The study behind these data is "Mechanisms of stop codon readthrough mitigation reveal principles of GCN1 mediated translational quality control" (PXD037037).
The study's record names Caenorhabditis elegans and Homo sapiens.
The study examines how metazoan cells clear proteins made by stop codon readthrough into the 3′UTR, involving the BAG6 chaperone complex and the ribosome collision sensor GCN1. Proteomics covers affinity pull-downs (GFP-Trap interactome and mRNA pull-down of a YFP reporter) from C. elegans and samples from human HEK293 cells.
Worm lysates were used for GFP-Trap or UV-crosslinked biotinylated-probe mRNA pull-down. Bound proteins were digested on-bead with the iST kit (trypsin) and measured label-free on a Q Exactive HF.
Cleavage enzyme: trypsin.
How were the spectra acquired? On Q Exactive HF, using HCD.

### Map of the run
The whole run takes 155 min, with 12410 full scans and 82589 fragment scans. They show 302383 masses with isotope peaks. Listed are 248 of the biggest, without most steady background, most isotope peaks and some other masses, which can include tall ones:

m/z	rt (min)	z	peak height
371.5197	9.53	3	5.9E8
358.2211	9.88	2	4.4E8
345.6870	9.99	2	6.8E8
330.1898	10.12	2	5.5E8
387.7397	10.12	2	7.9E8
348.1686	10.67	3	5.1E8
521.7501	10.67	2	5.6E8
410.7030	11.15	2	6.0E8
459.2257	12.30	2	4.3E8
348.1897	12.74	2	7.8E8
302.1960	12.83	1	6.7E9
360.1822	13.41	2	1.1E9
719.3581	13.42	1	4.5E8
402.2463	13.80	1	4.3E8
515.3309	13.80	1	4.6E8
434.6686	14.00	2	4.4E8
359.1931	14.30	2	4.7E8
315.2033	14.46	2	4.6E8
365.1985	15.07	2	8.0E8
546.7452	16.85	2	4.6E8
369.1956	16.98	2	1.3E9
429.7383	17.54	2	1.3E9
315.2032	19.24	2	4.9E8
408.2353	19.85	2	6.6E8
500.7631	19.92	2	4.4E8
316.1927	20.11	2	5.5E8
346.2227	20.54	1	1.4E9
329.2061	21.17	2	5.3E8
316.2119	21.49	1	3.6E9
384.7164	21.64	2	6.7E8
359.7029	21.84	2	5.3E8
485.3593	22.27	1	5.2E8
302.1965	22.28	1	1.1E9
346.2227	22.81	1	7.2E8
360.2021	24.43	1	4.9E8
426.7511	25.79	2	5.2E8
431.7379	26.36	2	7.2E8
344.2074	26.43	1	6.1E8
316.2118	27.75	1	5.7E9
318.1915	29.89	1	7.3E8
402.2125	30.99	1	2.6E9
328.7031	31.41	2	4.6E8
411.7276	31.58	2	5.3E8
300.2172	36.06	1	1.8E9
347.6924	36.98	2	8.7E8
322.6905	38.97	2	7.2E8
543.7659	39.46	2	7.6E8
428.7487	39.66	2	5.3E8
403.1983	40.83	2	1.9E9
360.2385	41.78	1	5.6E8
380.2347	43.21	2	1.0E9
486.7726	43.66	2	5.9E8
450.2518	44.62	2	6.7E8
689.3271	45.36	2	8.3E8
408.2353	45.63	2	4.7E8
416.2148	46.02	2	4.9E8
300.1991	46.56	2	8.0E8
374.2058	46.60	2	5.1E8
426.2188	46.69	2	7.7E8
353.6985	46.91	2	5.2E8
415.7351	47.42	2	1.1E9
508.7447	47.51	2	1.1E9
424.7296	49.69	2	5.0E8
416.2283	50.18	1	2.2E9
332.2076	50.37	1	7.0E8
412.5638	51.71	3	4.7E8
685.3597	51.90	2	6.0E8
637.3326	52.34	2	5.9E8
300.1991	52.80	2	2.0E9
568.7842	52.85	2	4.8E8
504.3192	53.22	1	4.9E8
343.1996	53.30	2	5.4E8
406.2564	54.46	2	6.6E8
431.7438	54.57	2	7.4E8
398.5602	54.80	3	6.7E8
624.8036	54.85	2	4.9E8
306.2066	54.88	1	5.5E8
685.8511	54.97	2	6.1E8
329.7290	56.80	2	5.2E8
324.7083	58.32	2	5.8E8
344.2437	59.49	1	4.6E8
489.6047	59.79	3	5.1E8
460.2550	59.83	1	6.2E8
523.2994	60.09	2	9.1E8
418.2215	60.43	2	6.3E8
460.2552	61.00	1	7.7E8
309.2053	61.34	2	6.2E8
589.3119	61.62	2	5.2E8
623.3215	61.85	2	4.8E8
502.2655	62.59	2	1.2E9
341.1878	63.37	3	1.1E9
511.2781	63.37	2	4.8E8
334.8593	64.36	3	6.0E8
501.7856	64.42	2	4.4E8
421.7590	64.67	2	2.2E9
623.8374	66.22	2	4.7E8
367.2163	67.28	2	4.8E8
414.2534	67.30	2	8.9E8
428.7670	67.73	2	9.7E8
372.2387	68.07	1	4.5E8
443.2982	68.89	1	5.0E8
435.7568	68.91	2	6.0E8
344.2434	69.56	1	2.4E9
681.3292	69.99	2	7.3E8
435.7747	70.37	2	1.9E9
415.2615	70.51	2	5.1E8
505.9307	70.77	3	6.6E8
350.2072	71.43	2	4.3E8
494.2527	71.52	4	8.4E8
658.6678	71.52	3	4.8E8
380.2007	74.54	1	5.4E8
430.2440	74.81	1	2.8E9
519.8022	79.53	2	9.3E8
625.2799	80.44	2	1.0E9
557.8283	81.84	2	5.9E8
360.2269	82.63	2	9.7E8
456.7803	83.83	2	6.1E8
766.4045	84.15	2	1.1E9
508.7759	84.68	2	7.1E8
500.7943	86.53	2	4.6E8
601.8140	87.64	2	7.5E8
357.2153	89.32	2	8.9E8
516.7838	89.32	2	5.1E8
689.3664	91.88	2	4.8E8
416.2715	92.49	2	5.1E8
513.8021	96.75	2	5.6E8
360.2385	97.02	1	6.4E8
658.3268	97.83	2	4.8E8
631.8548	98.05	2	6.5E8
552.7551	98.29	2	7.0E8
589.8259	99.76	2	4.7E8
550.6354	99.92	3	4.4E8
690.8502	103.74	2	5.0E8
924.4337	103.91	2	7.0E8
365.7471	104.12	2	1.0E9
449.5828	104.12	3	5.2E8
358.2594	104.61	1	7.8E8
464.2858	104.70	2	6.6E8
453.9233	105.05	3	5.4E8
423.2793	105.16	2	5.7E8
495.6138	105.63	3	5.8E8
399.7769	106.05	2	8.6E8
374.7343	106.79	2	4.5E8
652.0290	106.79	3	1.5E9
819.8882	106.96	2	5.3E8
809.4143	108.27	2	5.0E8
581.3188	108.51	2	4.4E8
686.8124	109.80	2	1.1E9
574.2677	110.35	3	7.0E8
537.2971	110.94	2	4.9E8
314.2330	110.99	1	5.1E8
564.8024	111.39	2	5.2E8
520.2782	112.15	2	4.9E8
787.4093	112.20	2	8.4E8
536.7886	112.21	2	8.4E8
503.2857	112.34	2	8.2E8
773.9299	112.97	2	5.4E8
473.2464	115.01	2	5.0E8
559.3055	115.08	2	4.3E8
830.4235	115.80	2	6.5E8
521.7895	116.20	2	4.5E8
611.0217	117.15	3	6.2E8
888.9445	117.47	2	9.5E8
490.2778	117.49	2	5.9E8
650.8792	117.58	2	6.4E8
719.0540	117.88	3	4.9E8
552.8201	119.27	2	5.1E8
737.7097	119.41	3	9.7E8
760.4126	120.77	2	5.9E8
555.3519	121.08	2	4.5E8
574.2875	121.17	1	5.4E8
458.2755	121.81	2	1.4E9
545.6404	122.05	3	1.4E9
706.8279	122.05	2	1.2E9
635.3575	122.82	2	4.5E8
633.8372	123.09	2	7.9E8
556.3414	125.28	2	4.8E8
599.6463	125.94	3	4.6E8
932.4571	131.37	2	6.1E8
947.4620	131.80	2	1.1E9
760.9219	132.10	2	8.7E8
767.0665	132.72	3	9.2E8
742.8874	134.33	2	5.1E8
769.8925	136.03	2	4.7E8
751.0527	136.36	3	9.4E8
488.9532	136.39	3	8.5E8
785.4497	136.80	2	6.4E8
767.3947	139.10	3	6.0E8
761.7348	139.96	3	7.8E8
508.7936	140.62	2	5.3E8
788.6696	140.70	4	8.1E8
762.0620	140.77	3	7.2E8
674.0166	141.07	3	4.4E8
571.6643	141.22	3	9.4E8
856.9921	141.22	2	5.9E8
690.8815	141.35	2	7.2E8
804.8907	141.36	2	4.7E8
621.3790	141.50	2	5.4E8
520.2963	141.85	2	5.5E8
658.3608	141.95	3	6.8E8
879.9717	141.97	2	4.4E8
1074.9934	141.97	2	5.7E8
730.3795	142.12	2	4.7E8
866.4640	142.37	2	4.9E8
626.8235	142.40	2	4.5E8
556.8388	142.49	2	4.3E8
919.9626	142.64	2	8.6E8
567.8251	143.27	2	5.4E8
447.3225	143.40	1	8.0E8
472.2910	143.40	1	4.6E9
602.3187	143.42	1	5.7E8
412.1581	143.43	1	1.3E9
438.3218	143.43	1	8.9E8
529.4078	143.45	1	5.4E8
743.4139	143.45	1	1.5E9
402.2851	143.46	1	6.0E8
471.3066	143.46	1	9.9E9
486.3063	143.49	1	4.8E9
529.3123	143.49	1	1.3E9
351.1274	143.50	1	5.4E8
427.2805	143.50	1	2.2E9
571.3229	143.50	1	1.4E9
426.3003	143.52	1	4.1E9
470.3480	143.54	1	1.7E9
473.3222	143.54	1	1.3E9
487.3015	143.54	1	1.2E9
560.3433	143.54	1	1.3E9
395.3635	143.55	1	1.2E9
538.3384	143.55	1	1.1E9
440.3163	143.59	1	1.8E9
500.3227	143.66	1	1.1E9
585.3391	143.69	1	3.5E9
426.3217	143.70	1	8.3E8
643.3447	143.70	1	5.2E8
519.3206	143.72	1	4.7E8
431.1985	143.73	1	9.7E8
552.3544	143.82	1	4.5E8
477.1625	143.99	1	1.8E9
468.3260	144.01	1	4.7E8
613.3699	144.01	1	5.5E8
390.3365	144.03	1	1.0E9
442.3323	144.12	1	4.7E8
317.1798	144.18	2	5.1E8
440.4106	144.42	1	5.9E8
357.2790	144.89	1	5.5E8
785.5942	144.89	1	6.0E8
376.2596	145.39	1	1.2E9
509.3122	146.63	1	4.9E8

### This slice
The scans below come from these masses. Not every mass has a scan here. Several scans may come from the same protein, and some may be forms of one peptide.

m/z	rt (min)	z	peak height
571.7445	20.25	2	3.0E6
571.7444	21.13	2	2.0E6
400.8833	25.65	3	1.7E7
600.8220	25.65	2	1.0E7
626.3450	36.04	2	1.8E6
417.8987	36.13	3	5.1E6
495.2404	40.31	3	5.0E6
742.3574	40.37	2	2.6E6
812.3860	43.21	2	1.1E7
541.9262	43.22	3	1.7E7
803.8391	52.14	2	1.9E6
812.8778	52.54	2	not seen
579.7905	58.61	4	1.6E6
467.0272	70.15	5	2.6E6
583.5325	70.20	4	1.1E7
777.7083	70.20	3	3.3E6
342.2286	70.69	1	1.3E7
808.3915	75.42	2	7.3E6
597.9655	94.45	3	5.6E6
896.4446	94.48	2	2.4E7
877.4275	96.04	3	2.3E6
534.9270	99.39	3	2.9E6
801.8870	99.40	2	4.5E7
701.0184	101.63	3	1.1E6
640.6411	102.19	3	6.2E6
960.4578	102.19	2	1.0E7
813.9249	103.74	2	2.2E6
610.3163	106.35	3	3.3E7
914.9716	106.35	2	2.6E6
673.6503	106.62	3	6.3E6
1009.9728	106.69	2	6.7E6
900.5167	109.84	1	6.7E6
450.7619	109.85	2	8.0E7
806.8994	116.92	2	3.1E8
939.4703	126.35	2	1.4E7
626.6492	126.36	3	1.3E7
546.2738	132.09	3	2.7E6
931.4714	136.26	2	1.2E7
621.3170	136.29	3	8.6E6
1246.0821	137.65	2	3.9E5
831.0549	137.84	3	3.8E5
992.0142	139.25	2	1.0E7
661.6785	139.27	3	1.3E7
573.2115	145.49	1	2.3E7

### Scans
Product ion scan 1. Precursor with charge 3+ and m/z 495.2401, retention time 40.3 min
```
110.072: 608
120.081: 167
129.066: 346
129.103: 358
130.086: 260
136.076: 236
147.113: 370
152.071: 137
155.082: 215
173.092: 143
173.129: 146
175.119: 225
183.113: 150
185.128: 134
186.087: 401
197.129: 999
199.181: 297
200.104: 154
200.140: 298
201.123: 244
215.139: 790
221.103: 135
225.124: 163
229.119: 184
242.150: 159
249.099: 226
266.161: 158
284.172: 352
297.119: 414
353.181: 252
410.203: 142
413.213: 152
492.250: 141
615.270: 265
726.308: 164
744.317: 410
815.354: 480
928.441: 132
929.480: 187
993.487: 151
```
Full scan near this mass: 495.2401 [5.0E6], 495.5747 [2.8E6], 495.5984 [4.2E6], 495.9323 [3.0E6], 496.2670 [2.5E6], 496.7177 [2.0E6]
Fragment annotation: Imm-H 110.072; y1-H2O 129.103; y1-NH3 130.086; y1 147.113; LA internal 185.128; AN internal 186.087; QA internal 200.104; a2 215.139; b2-H2O 225.124; IQ internal 242.150; y2-H2O 266.161; y2 284.172; b3-H2O 353.181; y3 413.213; y5 615.270; y6-H2O 726.308; y6 744.317; y7 815.354; y8 928.441
Best hit: EIQANLAESDEHK
ID confidence: firm
Next best: none

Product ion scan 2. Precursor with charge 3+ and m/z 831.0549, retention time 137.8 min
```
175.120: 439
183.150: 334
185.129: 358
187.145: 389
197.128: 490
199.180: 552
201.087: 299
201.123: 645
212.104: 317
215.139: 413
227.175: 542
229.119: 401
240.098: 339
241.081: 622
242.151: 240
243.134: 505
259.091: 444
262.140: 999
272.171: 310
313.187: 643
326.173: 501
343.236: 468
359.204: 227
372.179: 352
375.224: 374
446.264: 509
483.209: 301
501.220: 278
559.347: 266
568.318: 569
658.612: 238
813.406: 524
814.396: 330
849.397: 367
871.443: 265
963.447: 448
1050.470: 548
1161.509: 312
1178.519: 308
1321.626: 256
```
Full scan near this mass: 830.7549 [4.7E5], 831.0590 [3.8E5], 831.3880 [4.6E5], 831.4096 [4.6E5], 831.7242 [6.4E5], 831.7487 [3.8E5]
Fragment annotation: b2 185.129; y2 262.140; b3 313.187; LEE internal 372.179; y3 375.224; y4 446.264; LEEE internal 501.220; y5 559.347; b7 813.406; y8 963.447; y9 1050.470; y10-NH3 1161.509
Best hit: IAQLEEELEEEQSN[+0.9840]C[+57.0215]ELAIDK
ID confidence: fair
Next best: none

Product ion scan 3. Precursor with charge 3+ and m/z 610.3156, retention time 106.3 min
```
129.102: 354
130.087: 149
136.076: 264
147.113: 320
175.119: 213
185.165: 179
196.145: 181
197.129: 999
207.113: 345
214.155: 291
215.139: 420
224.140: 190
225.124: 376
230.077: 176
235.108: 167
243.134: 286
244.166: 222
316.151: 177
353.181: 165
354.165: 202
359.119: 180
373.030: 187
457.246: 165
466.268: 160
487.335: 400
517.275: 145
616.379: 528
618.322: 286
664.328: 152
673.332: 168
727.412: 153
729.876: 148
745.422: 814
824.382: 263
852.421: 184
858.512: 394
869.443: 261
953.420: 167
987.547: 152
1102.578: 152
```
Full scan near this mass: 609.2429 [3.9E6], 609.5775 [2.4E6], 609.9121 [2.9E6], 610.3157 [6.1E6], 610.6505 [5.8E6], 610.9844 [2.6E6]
Fragment annotation: y1-H2O 129.102; y1-NH3 130.087; y1 147.113; a2 214.155; LE-CO internal 215.139; b2-H2O 224.140; b2-NH3 225.124; ND internal 230.077; LE internal 243.134; b3-H2O 353.181; b3-NH3 354.165; END internal 359.119; b4-H2O 466.268; y4 487.335; y5 616.379; y11-H2O^2 664.328; y11^2 673.332; y6-H2O 727.412; y12^2 729.876; y6 745.422; b7-H2O 824.382; y7 858.512; b8-H2O 953.420; y8 987.547; y9 1102.578
Best hit: QLELENDELEELRAK
ID confidence: firm
Next best: none

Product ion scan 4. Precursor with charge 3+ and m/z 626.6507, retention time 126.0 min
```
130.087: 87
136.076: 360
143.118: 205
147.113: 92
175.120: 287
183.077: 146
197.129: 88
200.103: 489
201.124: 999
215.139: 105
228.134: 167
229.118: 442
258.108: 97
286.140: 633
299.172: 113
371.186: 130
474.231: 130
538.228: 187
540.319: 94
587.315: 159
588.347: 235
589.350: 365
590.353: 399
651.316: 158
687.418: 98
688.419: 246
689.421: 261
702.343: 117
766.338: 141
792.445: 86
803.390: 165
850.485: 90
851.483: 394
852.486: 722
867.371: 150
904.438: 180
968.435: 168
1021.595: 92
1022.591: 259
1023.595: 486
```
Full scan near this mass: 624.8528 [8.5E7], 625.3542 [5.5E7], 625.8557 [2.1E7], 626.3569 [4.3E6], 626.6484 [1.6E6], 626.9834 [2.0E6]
Fragment annotation: y1 175.120; b2-NH3 183.077; b2 200.103; b3 299.172; y4-CH4SO 474.231; y4 538.228; b5 540.319; y5-CH4SO 587.315; y5 651.316; y6-CH4SO 702.343; y6 766.338; y7-CH4SO 803.390; y8-CH4SO 904.438; y8 968.435
Best hit: AQVQLEQITTDLSM[+15.9949]ER
ID confidence: firm
Next best: none

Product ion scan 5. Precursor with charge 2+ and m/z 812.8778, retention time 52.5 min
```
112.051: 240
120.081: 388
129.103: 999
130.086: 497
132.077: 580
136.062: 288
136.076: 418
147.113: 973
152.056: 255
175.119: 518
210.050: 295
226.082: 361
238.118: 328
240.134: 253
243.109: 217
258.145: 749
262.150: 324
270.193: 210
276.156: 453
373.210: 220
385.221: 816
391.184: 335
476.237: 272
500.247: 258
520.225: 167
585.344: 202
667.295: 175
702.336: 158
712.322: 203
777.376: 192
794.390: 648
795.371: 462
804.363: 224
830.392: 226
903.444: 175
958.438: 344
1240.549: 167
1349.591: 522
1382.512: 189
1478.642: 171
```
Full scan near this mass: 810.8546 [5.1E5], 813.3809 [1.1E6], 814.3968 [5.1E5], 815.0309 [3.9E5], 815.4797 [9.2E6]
Fragment annotation: Imm-F 120.081; y1-H2O 129.103; y1-NH3 130.086; y1 147.113; y2-H2O 258.145; b2 270.193; y2 276.156; b3 385.221; y3 391.184; b4 500.247; y4 520.225; y5 667.295; b6 702.336; prec-NH3^2 804.363; b7 830.392; b11 1349.591; b12 1478.642
Best hit: RLN[+0.9840]DTTQQFEDEK
ID confidence: firm
Next best: none

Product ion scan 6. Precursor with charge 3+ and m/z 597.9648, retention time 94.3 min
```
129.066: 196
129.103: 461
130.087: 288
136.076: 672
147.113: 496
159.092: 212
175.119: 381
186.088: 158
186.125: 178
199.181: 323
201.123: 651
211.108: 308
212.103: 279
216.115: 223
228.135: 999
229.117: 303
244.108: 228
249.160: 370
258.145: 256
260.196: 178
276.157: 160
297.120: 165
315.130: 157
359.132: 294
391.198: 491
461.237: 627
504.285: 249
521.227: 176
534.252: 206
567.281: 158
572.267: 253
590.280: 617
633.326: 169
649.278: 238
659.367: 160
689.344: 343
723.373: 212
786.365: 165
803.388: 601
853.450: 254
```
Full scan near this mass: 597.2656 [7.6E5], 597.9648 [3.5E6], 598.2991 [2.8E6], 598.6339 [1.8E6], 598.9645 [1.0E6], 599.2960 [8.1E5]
Fragment annotation: y1-H2O 129.103; y1-NH3 130.087; Imm-Y 136.076; y1 147.113; GQ internal 186.088; VE-CO internal 201.123; b2-NH3 211.108; b2 228.135; VE internal 229.117; y2-H2O 258.145; y2 276.157; EGQ-H2O internal 297.120; EGQ internal 315.130; b3 391.198; y4 461.237; b4 504.285; YLED internal 521.227; y5-H2O 572.267; y5 590.280; b5 633.326; y6 689.344; y7-NH3 786.365; y7 803.388
Best hit: VQYLEDQLNVEGQEK
ID confidence: firm
Next best: none

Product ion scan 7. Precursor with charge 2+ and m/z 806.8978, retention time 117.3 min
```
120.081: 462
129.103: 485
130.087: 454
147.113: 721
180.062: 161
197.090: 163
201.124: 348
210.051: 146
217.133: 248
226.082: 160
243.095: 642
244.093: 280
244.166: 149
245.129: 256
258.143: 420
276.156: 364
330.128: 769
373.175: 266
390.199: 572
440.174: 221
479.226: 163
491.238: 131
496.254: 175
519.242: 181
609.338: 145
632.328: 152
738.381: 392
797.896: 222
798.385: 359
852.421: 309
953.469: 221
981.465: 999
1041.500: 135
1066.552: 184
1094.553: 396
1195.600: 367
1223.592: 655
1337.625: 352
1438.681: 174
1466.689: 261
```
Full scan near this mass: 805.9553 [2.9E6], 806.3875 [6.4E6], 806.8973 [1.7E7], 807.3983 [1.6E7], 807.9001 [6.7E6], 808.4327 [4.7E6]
Fragment annotation: y1-H2O 129.103; y1-NH3 130.087; y1 147.113; EN-H2O internal 226.082; EN internal 244.093; y2-H2O 258.143; y2 276.156; y3-NH3 373.175; y3 390.199; b4-NH3 479.226; b8^2 491.238; b4 496.254; y4 519.242; b5 609.338; y5 632.328; b6 738.381; prec-H2O^2 797.896; prec-NH3^2 798.385; b7 852.421; a8 953.469; b8 981.465; a9 1066.552; b9 1094.553; a10 1195.600; b10 1223.592; b11 1337.625; a12 1438.681; b12 1466.689
Best hit: [-17.0265]-QIRDLENELENEK
ID confidence: firm
Next best: none

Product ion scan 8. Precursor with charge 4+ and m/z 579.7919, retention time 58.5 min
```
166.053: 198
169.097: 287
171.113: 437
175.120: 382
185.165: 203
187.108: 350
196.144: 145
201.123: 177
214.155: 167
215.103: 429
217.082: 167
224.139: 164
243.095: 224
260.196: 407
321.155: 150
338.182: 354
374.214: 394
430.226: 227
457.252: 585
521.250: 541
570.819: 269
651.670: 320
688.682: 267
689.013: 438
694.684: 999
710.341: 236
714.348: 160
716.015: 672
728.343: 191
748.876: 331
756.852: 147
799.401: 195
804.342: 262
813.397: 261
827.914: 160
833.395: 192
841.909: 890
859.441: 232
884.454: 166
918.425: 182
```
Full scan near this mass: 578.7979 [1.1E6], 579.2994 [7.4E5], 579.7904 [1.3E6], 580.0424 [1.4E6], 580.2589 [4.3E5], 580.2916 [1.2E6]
Fragment annotation: b2 171.113; y1 175.120; y3 374.214; y4-CH4SO 457.252; y4 521.250; y18^3 716.015; b13^2 748.876; b14^2 813.397; b15-NH3^2 833.395; b15^2 841.909
Best hit: AVEAEREQLREANEGLM[+15.9949]QAR
ID confidence: good
Next best: none

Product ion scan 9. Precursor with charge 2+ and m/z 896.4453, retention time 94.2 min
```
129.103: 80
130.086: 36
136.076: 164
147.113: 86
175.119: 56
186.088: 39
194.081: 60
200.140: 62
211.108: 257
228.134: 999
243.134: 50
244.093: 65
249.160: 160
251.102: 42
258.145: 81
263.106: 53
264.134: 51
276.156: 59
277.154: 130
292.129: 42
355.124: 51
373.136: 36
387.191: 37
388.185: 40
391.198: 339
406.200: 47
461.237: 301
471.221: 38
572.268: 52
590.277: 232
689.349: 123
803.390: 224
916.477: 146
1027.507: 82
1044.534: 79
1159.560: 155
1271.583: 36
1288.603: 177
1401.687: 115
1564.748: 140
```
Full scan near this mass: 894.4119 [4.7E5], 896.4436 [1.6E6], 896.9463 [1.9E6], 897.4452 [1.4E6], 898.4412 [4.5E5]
The same neutral mass as scan 6, in a different charge state and at about the same time. The peaks in common include scan 6's b2, b3, y1, y2, y4, y5, y6 and y7.
Fragment annotation: y1-H2O 129.103; y1-NH3 130.086; Imm-Y 136.076; y1 147.113; GQ internal 186.088; a2 200.140; b2-NH3 211.108; b2 228.134; LE internal 243.134; DQ internal 244.093; YL-CO internal 249.160; y2-H2O 258.145; QY-CO internal 264.134; y2 276.156; YL internal 277.154; QY internal 292.129; EDQ-H2O internal 355.124; EDQ internal 373.136; y3-NH3 387.191; YLE-H2O internal 388.185; b3 391.198; YLE internal 406.200; y4 461.237; DQLN internal 471.221; y5-H2O 572.268; y5 590.277; y6 689.349; y7 803.390; y8 916.477; y9-NH3 1027.507; y9 1044.534; y10 1159.560; y11-NH3 1271.583; y11 1288.603; y12 1401.687; y13 1564.748
Best hit: VQYLEDQLNVEGQEK
ID confidence: firm
Next best: none

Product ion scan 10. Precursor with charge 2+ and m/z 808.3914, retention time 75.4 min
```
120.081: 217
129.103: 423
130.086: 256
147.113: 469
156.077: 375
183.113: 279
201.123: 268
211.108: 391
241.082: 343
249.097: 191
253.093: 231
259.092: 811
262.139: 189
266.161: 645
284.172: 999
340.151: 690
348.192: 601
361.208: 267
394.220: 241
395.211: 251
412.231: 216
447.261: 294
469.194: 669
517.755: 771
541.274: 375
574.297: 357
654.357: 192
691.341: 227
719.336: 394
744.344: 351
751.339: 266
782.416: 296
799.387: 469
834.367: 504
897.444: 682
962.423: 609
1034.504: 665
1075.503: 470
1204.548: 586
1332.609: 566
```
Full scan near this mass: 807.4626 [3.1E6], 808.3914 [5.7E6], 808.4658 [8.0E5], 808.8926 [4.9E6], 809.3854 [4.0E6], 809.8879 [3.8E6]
Fragment annotation: y1-H2O 129.103; y1-NH3 130.086; y1 147.113; a2 183.113; b2 211.108; EE-H2O internal 241.082; HD internal 253.093; EE internal 259.092; y2-H2O 266.161; y2 284.172; b3 340.151; y3-H2O 394.220; y3 412.231; b4 469.194; y8^2 517.755; y4 541.274; y9^2 574.297; y5 654.357; a6 691.341; b6 719.336; y6 782.416; prec-H2O^2 799.387; b7 834.367; y7 897.444; b8 962.423; y8 1034.504; b9 1075.503; b10 1204.548; b11 1332.609
Best hit: [-17.0265]-QVEELHDQIEQHK
ID confidence: firm
Next best: none

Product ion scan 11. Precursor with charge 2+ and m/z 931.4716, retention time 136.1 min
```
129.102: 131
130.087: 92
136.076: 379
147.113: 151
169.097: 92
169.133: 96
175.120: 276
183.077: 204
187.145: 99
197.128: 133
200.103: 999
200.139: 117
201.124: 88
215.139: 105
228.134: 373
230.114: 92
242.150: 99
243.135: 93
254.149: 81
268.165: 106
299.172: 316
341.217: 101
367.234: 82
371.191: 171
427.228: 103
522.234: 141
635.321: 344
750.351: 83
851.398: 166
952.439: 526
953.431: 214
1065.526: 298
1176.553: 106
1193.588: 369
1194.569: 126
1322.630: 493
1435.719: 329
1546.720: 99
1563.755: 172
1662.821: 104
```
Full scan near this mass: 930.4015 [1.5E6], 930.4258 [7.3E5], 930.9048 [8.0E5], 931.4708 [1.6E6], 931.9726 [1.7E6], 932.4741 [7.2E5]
Against scan 4, this peptide measures about 16.00 Da lighter. Recurring here: scan 4's b2, b3 and y1. Moved by the same mass: scan 4's y4 to 522.234, y5 to 635.321, y6 to 750.351, y8 to 952.439.
Fragment annotation: y1 175.120; b2-NH3 183.077; IT-CO internal 187.145; IT-H2O internal 197.128; b2 200.103; QV-CO internal 200.139; LS internal 201.124; IT internal 215.139; QV internal 228.134; QL internal 242.150; LE internal 243.135; b3 299.172; VQL internal 341.217; QLE internal 371.191; b4 427.228; y4 522.234; y5 635.321; y6 750.351; y7 851.398; y8 952.439; y9 1065.526; y10-NH3 1176.553; y10 1193.588; y11 1322.630; y12 1435.719; y13-NH3 1546.720; y13 1563.755; y14 1662.821
Best hit: AQVQLEQITTDLSMER
ID confidence: firm
Next best: none

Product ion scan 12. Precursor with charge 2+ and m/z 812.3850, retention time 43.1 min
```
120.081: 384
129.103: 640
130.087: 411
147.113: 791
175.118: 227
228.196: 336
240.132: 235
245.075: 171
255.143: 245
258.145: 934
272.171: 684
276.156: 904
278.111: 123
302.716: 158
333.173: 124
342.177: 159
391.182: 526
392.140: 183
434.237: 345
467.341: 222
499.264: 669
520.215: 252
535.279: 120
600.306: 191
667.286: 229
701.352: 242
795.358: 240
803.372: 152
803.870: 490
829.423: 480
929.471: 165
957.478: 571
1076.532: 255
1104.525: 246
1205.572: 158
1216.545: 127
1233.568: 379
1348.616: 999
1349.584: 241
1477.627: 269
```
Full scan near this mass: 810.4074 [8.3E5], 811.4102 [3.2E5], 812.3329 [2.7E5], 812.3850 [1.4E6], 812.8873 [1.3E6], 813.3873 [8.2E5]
Compared with scan 5, this peptide measures about 0.99 Da lighter. The peaks in common include that scan's y1, y2, y3, y4 and y5. Shifted by that mass: scan 5's b4 to 499.264, b6 to 701.352, b7 to 829.423, b11 to 1348.616, b12 to 1477.627.
Fragment annotation: Imm-F 120.081; y1-H2O 129.103; y1-NH3 130.087; y1 147.113; ED internal 245.075; y2-H2O 258.145; y2 276.156; b6-H2O^2 342.177; y3 391.182; b4 499.264; y4 520.215; b5 600.306; y5 667.286; b6 701.352; y6 795.358; prec-H2O^2 803.372; prec-NH3^2 803.870; b7 829.423; b8 957.478; b9 1104.525; b10-NH3 1216.545; b10 1233.568; b11 1348.616; b12 1477.627
Best hit: RLNDTTQQFEDEK
ID confidence: firm
Next best: none

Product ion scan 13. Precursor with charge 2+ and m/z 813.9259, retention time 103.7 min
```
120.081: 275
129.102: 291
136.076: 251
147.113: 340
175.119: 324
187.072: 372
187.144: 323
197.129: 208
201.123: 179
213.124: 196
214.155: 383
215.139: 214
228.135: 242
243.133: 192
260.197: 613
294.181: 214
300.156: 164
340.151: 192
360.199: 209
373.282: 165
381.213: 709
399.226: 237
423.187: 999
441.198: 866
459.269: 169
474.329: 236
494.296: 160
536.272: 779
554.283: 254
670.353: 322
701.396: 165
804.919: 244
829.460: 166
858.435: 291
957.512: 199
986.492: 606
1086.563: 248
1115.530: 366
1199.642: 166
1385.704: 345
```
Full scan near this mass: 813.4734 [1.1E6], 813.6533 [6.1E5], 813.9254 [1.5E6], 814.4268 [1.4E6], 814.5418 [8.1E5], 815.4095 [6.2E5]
Fragment annotation: y1 175.119; a2 214.155; IGE internal 300.156; y3 360.199; y4 459.269; y6 701.396; prec-H2O^2 804.919; y7 829.460; y8 957.512; y9 1086.563; y10 1199.642; y12 1385.704
Best hit: QIGELEQQLEVANR
ID confidence: firm
Next best: none

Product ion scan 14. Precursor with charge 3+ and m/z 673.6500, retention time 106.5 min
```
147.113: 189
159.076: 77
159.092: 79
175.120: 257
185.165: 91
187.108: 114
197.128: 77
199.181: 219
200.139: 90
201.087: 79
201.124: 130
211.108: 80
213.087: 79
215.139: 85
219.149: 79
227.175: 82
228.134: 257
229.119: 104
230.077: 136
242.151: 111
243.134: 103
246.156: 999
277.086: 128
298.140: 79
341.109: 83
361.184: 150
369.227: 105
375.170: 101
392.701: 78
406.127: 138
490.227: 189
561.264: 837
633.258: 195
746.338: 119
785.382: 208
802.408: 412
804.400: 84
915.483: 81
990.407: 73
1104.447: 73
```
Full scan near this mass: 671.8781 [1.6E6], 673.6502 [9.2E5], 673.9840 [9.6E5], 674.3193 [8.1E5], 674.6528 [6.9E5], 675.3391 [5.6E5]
Fragment annotation: y1 175.120; a2 200.139; AE internal 201.087; b2-NH3 211.108; EL-CO internal 215.139; b2 228.134; DN internal 230.077; LQ internal 242.151; EL internal 243.134; y2 246.156; M[+15.9949]E internal 277.086; y3 361.184; b3 375.170; y7-H2O^2 392.701; M[+15.9949]EE internal 406.127; y4 490.227; y5 561.264; b5 633.258; b6 746.338; y7-NH3 785.382; y7 802.408; y8 915.483; b8 990.407; b9 1104.447
Best hit: VQM[+15.9949]EELEDNLQIAEDAR
ID confidence: firm
Next best: none

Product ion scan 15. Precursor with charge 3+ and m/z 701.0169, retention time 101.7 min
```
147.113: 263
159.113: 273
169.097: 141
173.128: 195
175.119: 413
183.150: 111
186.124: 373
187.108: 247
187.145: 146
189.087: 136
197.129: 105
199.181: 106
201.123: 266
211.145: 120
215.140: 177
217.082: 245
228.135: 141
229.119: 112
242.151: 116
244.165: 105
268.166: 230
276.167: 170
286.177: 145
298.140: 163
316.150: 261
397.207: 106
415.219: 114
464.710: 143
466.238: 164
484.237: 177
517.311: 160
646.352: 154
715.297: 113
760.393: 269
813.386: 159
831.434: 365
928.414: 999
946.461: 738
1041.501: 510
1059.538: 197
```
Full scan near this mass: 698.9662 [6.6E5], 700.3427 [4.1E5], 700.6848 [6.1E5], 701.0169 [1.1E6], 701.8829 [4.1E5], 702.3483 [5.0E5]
Fragment annotation: y1 175.119; a2 186.124; LT-CO internal 187.145; LT-H2O internal 197.129; DL-CO internal 201.123; LT internal 215.140; VQ internal 228.135; DL internal 229.119; QL internal 242.151; y2 276.167; b8^2 464.710; y4 517.311; y5 646.352; y6 760.393; b7 813.386; y7 831.434; b8 928.414; y8 946.461; b9 1041.501; y9 1059.538
Best hit: NVQREADDLLDANEQLTR via the M+1 peak
ID confidence: firm
Next best: none

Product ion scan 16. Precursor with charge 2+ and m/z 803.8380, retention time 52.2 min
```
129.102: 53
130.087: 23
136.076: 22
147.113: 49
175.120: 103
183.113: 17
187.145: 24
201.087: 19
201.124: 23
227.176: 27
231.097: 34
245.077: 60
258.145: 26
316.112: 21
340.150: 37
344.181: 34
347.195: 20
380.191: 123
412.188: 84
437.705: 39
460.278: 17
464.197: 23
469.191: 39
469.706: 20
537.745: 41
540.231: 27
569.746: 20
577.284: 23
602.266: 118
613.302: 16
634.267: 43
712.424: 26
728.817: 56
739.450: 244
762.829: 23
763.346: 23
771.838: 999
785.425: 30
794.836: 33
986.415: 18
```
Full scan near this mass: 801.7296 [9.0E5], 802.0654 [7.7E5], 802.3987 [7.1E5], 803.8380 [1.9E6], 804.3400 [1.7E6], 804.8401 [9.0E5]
Fragment annotation: y1 175.120; b3 340.150; y6-CH4SO^2 380.191; y6^2 412.188; y7-CH4SO^2 437.705; b4 469.191; y7^2 469.706; y9-CH4SO^2 537.745; b5 540.231; y9^2 569.746; y10-CH4SO^2 602.266; y10^2 634.267; prec-CH4SO^2 771.838; prec-H2O^2 794.836
Best hit: [-17.0265]-QLDEAEDEM[+15.9949]SRER
ID confidence: firm
Next best: none

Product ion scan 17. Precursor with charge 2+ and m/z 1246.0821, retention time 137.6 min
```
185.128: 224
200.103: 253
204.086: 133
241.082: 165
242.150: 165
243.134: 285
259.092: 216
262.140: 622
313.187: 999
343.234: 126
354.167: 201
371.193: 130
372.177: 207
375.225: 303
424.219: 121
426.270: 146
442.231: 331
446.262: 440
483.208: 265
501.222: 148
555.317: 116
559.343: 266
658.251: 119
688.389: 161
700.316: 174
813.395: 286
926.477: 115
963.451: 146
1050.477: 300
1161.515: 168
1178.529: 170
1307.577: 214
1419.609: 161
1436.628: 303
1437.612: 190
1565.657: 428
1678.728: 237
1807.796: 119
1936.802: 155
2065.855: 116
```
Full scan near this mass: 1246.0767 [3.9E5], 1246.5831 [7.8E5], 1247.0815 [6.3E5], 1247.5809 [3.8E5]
Fragment annotation: b2 185.128; AQ internal 200.103; EE-H2O internal 241.082; QL internal 242.150; LE internal 243.134; EE internal 259.092; y2 262.140; b3 313.187; LEE-H2O internal 354.167; QLE internal 371.193; LEE internal 372.177; y3 375.225; b4 426.270; AQLE internal 442.231; y4 446.262; LEEE internal 501.222; b5 555.317; y5 559.343; y6 688.389; b7 813.395; b8 926.477; y8 963.451; y9 1050.477; y10-NH3 1161.515; y10 1178.529; y11 1307.577; y12-NH3 1419.609; y12 1436.628; y13 1565.657; y14 1678.728; y15 1807.796; y16 1936.802; y17 2065.855
Best hit: IAQLEEELEEEQSN[+0.9840]C[+57.0215]ELAIDK
ID confidence: firm
Next best: none

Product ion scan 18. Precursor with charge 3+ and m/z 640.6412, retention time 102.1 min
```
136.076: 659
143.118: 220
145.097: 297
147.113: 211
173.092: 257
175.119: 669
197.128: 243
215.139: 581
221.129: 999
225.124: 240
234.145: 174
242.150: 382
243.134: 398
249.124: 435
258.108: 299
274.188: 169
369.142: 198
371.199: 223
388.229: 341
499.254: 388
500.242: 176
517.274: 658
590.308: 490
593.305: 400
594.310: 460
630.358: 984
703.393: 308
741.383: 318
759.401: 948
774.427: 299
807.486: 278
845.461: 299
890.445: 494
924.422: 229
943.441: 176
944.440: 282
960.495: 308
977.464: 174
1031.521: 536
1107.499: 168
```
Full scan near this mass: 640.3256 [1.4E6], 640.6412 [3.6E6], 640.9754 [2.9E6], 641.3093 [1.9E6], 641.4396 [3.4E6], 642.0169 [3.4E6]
Fragment annotation: y1 175.119; EL-CO internal 215.139; b2-NH3 225.124; b2 242.150; EL internal 243.134; QE internal 258.108; y2 274.188; y3-NH3 371.199; y3 388.229; b4 499.254; y4-NH3 500.242; y4 517.274; y5 630.358; b6 741.383; y6 759.401; y7 890.445; b8 943.441; y8 977.464
Best hit: IQQELEDSSMELENVR
ID confidence: firm
Next best: none

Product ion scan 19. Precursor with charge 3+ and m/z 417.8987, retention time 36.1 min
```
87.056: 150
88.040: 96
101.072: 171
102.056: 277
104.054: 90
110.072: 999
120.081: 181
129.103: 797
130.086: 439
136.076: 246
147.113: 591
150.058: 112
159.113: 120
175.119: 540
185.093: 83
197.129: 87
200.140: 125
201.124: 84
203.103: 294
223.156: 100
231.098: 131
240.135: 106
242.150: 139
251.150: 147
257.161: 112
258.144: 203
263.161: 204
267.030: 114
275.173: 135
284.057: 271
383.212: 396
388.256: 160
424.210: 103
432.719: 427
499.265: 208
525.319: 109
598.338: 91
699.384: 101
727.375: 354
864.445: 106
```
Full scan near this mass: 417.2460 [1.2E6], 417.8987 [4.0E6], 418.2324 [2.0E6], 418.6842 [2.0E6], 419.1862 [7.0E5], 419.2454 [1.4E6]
Fragment annotation: a1 87.056; Imm-D 88.040; Imm-Q 101.072; Imm-E 102.056; Imm-H 110.072; y1-H2O 129.103; y1-NH3 130.086; y1 147.113; a2 200.140; HL-CO internal 223.156; LQ internal 242.150; HL internal 251.150; y2-H2O 257.161; y2-NH3 258.144; y4^2 263.161; y2 275.173; y3 388.256; b7-NH3^2 424.210; b7^2 432.719; b4 499.265; y4 525.319; b5 598.338; a6 699.384; b6 727.375; b7 864.445
Best hit: NLRDVEHLQK
ID confidence: firm
Next best: none

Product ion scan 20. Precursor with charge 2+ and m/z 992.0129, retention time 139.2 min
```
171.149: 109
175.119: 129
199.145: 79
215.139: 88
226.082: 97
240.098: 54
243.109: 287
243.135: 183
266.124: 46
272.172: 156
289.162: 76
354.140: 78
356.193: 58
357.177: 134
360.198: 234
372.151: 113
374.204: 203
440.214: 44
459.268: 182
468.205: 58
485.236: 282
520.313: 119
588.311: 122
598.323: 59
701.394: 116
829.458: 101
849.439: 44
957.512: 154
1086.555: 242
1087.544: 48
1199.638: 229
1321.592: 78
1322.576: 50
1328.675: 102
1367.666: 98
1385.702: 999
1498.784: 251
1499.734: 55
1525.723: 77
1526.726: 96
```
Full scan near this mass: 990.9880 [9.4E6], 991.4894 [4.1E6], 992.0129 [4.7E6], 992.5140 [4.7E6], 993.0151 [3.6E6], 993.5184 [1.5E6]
Relative to scan 13, the neutral mass is about 356.17 Da heavier. The peaks in common include that scan's y3, y4, y6, y7, y8, y9, y10 and y12.
Fragment annotation: y1 175.119; a2 215.139; NQ internal 243.109; b2 243.135; y2 289.162; ENQ-H2O internal 354.140; NQI internal 356.193; b3 357.177; y3 360.198; ENQ internal 372.151; y4 459.268; b4-NH3 468.205; b4 485.236; y5 588.311; b5 598.323; y6 701.394; y7 829.458; y8 957.512; y9 1086.555; y10 1199.638; y11 1328.675; y12 1385.702; y13 1498.784
Best hit: IENQIGELEQQLEVANR
ID confidence: firm
Next best: none

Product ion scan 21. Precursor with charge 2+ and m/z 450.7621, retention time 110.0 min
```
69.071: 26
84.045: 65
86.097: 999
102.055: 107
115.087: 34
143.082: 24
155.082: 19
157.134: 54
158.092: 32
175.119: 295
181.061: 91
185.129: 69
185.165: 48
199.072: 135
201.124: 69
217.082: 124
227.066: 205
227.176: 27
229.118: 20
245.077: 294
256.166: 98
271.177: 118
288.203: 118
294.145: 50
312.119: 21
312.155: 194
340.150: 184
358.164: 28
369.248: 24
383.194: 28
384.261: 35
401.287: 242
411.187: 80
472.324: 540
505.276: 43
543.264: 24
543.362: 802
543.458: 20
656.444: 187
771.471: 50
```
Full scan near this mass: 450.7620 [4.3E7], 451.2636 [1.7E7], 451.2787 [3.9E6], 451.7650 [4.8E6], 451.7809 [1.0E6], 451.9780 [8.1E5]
Fragment annotation: Imm-E-H2O 84.045; Imm-L/I 86.097; a1 102.055; AA-CO internal 115.087; AA internal 143.082; IA-CO internal 157.134; y1-NH3 158.092; y1 175.119; IA internal 185.129; DI-CO internal 201.124; a2 217.082; b2-H2O 227.066; LL internal 227.176; DI internal 229.118; b2 245.077; IAA internal 256.166; y2-NH3 271.177; y2 288.203; b3-H2O 340.150; b3 358.164; IAAL internal 369.248; y3-NH3 384.261; y3 401.287; b4-H2O 411.187; y4 472.324; y5 543.362; y6 656.444; y7 771.471
Best hit: EDIAALLR
ID confidence: firm
Next best: none

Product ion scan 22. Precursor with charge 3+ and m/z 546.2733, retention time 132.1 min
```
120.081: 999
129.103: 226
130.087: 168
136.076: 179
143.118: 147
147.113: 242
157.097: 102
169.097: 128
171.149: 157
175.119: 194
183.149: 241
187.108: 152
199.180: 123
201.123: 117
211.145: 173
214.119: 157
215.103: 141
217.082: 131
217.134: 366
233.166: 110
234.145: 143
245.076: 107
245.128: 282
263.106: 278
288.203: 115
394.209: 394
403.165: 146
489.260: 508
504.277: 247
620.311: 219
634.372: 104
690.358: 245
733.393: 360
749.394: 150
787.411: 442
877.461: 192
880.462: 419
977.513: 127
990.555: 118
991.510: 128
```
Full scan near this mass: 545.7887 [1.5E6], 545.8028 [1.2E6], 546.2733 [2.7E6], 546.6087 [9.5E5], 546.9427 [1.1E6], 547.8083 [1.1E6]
Fragment annotation: y1-H2O 129.103; y1-NH3 130.087; y1 147.113; a2 187.108; b2 215.103; y5 634.372; y6 749.394; y7 877.461; y8 990.555
Best hit: VDEATMLQDLMSRK
ID confidence: good
Next best: none

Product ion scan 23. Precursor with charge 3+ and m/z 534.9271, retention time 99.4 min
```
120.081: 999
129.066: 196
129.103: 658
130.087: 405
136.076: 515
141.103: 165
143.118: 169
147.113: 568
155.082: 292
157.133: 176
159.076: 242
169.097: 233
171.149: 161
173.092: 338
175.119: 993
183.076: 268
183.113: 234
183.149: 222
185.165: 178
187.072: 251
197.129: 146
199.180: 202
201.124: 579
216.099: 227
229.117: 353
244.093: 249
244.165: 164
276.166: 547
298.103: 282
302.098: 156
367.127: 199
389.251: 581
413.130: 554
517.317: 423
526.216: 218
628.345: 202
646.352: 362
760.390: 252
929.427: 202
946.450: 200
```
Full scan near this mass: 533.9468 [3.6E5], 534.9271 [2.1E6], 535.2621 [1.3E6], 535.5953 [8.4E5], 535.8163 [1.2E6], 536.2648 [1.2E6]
Fragment annotation: AD-CO internal 159.076; a2 173.092; y1 175.119; b2-H2O 183.076; AD internal 187.072; DL-CO internal 201.124; NE-CO internal 216.099; DL internal 229.117; NE internal 244.093; y2 276.166; b3-H2O 298.103; ADD internal 302.098; y3 389.251; b4-H2O 413.130; y4 517.317; b5-H2O 526.216; y5-H2O 628.345; y5 646.352; y6 760.390; y8-NH3 929.427; y8 946.450
Best hit: EADDLLDANEQLTR
ID confidence: firm
Next best: none

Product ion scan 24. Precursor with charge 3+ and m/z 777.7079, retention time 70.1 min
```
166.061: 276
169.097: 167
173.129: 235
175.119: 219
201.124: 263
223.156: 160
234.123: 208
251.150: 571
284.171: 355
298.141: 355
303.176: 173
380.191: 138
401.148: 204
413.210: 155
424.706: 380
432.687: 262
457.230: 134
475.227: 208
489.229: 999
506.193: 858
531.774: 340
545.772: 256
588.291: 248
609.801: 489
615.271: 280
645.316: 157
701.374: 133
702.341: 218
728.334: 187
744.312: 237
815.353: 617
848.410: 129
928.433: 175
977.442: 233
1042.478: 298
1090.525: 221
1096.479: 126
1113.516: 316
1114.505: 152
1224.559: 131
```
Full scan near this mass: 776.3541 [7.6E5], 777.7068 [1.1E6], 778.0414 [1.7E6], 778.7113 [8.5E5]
Against scan 1, the neutral mass is about 847.40 Da heavier. Shared peaks include scan 1's y2, y3, y5, y6, y7 and y8.
Fragment annotation: a2 223.156; b2 251.150; y2 284.171; b3 380.191; y3 413.210; b7^2 424.706; b8^2 489.229; b9^2 545.772; b5 588.291; b10^2 609.801; y5 615.271; b11^2 645.316; b6 701.374; b12^2 702.341; y6 744.312; y7 815.353; b7 848.410; y8 928.433; b8 977.442; y9 1042.478; b9 1090.525; y10-NH3 1096.479; y10 1113.516; y11-NH3 1224.559
Best hit: IHEAHLM[+15.9949]EIQANLAESDEHK
ID confidence: firm
Next best: none

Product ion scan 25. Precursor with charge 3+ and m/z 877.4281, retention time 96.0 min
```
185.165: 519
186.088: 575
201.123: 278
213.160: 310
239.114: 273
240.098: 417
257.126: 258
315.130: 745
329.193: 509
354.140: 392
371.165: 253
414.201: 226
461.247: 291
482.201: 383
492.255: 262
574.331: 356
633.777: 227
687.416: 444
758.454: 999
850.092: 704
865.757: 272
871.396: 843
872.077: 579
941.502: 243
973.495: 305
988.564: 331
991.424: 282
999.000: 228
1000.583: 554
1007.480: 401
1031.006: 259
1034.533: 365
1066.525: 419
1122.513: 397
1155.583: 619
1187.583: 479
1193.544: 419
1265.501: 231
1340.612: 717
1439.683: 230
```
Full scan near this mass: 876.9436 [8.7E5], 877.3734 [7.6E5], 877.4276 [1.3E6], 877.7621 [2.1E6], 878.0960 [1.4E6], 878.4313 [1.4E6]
Fragment annotation: b2-H2O 239.114; b2-NH3 240.098; b2 257.126; QAD internal 315.130; b3-NH3 354.140; b3 371.165; y4 461.247; b4-NH3 482.201; y5 574.331; b11-H2O^2 633.777; y6 687.416; y7 758.454; y17^2 973.495; y9 1000.583; y18^2 1031.006; y19-CH4SO^2 1034.533; y19^2 1066.525; y21-CH4SO^2 1155.583; y21^2 1187.583
Best hit: QQNQADQERADM[+15.9949]AQEIALLQASR
ID confidence: good
Next best: none

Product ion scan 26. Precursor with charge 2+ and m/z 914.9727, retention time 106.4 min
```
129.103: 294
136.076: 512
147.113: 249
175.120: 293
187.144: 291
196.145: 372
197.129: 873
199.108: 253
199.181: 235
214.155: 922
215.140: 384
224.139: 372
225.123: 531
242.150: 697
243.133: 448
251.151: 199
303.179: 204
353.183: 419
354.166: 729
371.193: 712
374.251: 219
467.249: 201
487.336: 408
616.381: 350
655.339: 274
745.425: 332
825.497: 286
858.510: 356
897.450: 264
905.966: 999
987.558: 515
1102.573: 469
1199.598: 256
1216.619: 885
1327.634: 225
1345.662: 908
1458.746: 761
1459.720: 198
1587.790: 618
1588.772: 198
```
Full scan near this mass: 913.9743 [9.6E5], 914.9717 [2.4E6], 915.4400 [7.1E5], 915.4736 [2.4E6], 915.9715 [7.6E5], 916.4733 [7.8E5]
Same neutral mass as scan 3, in a different charge state and at about the same time. The peaks in common include that scan's y1, y4, y5, y6, y7, y8 and y9.
Fragment annotation: y1-H2O 129.103; y1 147.113; a2 214.155; LE-CO internal 215.140; b2-H2O 224.139; b2-NH3 225.123; b2 242.150; LE internal 243.133; b3-H2O 353.183; b3-NH3 354.166; b3 371.193; y3 374.251; b4-NH3 467.249; y4 487.336; y5 616.381; y6 745.425; y7 858.510; prec-H2O^2 905.966; y8 987.558; y9 1102.573; y10-NH3 1199.598; y10 1216.619; y11 1345.662; y12 1458.746; y13 1587.790
Best hit: QLELENDELEELRAK
ID confidence: firm
Next best: none

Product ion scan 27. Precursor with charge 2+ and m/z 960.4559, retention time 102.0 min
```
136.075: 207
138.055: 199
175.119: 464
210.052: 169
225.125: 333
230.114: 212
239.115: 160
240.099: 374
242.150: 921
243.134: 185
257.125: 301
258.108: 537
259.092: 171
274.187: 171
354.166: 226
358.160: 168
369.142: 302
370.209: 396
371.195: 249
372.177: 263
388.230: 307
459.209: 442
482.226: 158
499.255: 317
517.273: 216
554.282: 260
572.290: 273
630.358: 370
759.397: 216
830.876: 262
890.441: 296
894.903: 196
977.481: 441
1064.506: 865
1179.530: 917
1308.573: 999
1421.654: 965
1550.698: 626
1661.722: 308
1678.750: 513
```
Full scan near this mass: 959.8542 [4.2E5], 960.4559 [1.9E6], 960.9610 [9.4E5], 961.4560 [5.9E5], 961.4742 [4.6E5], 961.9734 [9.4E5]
The same neutral mass as scan 18, at another charge and at about the same time. Recurring here: that scan's y1, y2, y3, y4, y5, y6, y7 and y8.
Fragment annotation: y1 175.119; b2-NH3 225.125; QE-CO internal 230.114; QE-H2O internal 240.099; b2 242.150; EL internal 243.134; QQ internal 257.125; QE internal 258.108; y2 274.187; ELE-H2O internal 354.166; LED internal 358.160; b3 370.209; QEL internal 371.195; ELE internal 372.177; y3 388.230; b4-NH3 482.226; b4 499.255; y4 517.273; y5 630.358; y6 759.397; y14-H2O^2 830.876; y7 890.441; y15-H2O^2 894.903; y8 977.481; y9 1064.506; y10 1179.530; y11 1308.573; y12 1421.654; y13 1550.698; y14-NH3 1661.722; y14 1678.750
Best hit: IQQELEDSSMELENVR
ID confidence: firm
Next best: none

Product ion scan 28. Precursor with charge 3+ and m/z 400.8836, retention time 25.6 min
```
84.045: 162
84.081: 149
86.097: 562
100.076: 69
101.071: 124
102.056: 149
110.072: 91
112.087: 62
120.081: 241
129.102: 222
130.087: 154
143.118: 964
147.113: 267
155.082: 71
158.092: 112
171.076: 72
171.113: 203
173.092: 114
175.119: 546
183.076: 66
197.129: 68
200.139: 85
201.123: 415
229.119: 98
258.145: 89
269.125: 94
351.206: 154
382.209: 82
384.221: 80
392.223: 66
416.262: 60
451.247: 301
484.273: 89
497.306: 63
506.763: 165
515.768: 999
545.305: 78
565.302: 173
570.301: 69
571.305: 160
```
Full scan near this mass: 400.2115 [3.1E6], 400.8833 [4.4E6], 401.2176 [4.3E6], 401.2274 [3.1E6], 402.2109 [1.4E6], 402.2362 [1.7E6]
Fragment annotation: Imm-E-H2O 84.045; Imm-L/I 86.097; Imm-Q 101.071; Imm-E 102.056; Imm-R-NH3 112.087; a2 143.118; y1-NH3 158.092; b2 171.113; y1 175.119; VE-CO internal 201.123; VE internal 229.119; y5^2 351.206; y3 416.262; y7^2 451.247; y8-H2O^2 506.763; y8^2 515.768; y4 545.305; y9^2 565.302
Best hit: AVEAEREQLR
ID confidence: firm
Next best: none

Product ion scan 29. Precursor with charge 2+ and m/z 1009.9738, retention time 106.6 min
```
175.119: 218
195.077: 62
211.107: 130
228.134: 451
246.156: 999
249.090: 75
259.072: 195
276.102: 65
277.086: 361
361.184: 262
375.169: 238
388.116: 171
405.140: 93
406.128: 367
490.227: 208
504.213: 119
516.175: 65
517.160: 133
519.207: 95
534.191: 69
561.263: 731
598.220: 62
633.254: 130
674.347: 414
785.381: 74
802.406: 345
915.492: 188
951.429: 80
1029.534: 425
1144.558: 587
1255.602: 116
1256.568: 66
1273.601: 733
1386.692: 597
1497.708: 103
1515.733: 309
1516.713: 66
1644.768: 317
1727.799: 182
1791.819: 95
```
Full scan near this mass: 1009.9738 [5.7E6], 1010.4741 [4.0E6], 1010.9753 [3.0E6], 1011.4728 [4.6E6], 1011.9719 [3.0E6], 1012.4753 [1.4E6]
The same neutral mass as scan 14, in a different charge state and at about the same time. Recurring here: scan 14's b5, y1, y2, y3, y4, y5, y7 and y8.
Fragment annotation: y1 175.119; b2-NH3 211.107; b2 228.134; y2 246.156; M[+15.9949]E-CO internal 249.090; QM[+15.9949] internal 276.102; M[+15.9949]E internal 277.086; y3 361.184; b3 375.169; M[+15.9949]EE-H2O internal 388.116; M[+15.9949]EE internal 406.128; y4 490.227; b4 504.213; QM[+15.9949]EE internal 534.191; y5 561.263; b5 633.254; y6 674.347; y7-NH3 785.381; y7 802.406; y8 915.492; y16-H2O^2 951.429; y9 1029.534; y10 1144.558; y11-H2O 1255.602; y11-NH3 1256.568; y11 1273.601; y12 1386.692; y13-H2O 1497.708; y13 1515.733; y14 1644.768; y15 1791.819
Best hit: VQM[+15.9949]EELEDNLQIAEDAR
ID confidence: firm
Next best: none

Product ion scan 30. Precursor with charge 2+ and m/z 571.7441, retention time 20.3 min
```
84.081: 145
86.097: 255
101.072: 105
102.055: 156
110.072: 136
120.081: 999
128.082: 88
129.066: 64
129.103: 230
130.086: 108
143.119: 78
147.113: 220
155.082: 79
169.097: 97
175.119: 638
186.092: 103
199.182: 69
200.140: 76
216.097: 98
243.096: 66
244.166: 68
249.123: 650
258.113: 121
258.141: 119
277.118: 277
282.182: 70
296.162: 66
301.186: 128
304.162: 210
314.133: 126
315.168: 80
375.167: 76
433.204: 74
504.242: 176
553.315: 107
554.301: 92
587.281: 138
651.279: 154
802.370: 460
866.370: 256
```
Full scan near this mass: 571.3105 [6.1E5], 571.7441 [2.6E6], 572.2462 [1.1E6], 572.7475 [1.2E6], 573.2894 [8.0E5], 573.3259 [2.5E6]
Fragment annotation: Imm-Q 101.072; Imm-E 102.055; Imm-F 120.081; y1 175.119; SQ internal 216.097; a2 249.123; b2 277.118; y2 304.162; y3 433.204; y4 504.242; y5-CH4SO 587.281; y5 651.279; y7-CH4SO 802.370; y7 866.370
Best hit: FESQM[+15.9949]AEER
ID confidence: firm
Next best: none

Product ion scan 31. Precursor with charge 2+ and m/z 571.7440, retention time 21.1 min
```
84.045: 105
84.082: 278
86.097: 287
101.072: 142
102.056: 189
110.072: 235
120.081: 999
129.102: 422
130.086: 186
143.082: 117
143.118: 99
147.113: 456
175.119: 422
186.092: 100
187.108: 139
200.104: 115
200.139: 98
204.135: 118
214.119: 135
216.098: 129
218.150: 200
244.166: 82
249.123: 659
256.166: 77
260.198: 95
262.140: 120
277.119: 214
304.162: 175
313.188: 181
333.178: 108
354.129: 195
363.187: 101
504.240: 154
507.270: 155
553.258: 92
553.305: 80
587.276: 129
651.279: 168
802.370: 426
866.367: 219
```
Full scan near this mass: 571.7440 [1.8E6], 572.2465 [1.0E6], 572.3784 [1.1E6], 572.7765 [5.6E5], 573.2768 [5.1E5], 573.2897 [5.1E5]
The same precursor as scan 30. The peaks in common include scan 30's b2, y1, y2, y4, y5 and y7.
Fragment annotation: Imm-E-H2O 84.045; Imm-Q 101.072; Imm-E 102.056; Imm-F 120.081; y1 175.119; a2 249.123; b2 277.119; y2 304.162; y4 504.240; y5-CH4SO 587.276; y5 651.279; y7-CH4SO 802.370; y7 866.367
Best hit: FESQM[+15.9949]AEER
ID confidence: firm
Next best: none

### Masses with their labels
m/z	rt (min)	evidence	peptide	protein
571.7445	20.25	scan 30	FESQM[+15.9949]AEER	nmy-1
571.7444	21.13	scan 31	FESQM[+15.9949]AEER	nmy-1
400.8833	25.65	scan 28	AVEAEREQLR	nmy-1
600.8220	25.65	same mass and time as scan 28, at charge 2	AVEAEREQLR	nmy-1
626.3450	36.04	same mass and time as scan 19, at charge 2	NLRDVEHLQK	nmy-1
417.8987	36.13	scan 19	NLRDVEHLQK	nmy-1
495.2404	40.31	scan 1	EIQANLAESDEHK	nmy-1
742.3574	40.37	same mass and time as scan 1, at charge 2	EIQANLAESDEHK	nmy-1
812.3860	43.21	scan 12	RLNDTTQQFEDEK	nmy-1
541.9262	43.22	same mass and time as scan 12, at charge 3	RLNDTTQQFEDEK	nmy-1
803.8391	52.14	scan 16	[-17.0265]-QLDEAEDEM[+15.9949]SRER	nmy-1
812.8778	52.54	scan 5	RLN[+0.9840]DTTQQFEDEK	nmy-1
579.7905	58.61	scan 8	AVEAEREQLREANEGLM[+15.9949]QAR	nmy-1
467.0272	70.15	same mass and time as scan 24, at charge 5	IHEAHLM[+15.9949]EIQANLAESDEHK	nmy-1
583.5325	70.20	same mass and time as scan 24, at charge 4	IHEAHLM[+15.9949]EIQANLAESDEHK	nmy-1
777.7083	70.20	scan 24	IHEAHLM[+15.9949]EIQANLAESDEHK	nmy-1
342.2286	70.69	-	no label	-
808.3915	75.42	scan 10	[-17.0265]-QVEELHDQIEQHK	nmy-1
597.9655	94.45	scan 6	VQYLEDQLNVEGQEK	nmy-1
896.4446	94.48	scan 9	VQYLEDQLNVEGQEK	nmy-1
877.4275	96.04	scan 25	QQNQADQERADM[+15.9949]AQEIALLQASR	nmy-1
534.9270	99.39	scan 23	EADDLLDANEQLTR	nmy-1
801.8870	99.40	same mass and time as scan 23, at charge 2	EADDLLDANEQLTR	nmy-1
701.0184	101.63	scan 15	NVQREADDLLDANEQLTR via the M+1 peak	nmy-1
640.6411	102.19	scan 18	IQQELEDSSMELENVR	nmy-1
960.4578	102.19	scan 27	IQQELEDSSMELENVR	nmy-1
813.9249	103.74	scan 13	QIGELEQQLEVANR	nmy-1
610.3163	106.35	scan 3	QLELENDELEELRAK	nmy-1
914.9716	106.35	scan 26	QLELENDELEELRAK	nmy-1
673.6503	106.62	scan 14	VQM[+15.9949]EELEDNLQIAEDAR	nmy-1
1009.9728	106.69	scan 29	VQM[+15.9949]EELEDNLQIAEDAR	nmy-1
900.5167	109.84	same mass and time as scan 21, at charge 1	EDIAALLR	nmy-1
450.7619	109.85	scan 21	EDIAALLR	nmy-1
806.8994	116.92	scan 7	[-17.0265]-QIRDLENELENEK	nmy-1
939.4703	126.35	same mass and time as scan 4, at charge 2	AQVQLEQITTDLSM[+15.9949]ER	nmy-1
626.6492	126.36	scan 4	AQVQLEQITTDLSM[+15.9949]ER	nmy-1
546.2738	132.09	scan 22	VDEATMLQDLMSRK	nmy-1
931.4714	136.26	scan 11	AQVQLEQITTDLSMER	nmy-1
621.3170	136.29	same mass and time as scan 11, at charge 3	AQVQLEQITTDLSMER	nmy-1
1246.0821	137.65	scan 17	IAQLEEELEEEQSN[+0.9840]C[+57.0215]ELAIDK	nmy-1
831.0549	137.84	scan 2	IAQLEEELEEEQSN[+0.9840]C[+57.0215]ELAIDK (uncertain)	nmy-1, if the peptide is right
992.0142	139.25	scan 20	IENQIGELEQQLEVANR	nmy-1
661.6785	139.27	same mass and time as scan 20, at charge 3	IENQIGELEQQLEVANR	nmy-1
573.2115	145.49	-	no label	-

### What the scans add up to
- Scans 1, 3, 4, 5, 6, 7, 8, 9, 10, 11, 12, 13, 14, 15, 16, 17, 18, 19, 20, 21, 22, 23, 24, 25, 26, 27, 28, 29, 30 and 31: 23 peptides of Myosin-11 (nmy-1, Q20641). These scans cover residues 1158-1171, 1203-1215, 1224-1246, 1255-1274, 1394-1403, 1422-1437, 1450-1458, 1543-1559, 1594-1606, 1619-1635, 1666-1673, 1681-1700, 1702-1716, 1732-1752, 1756-1771, 1817-1831, 1844-1856, 1879-1891 and 1896-1913 of its 1963 residues. Scan 2 may belong here too.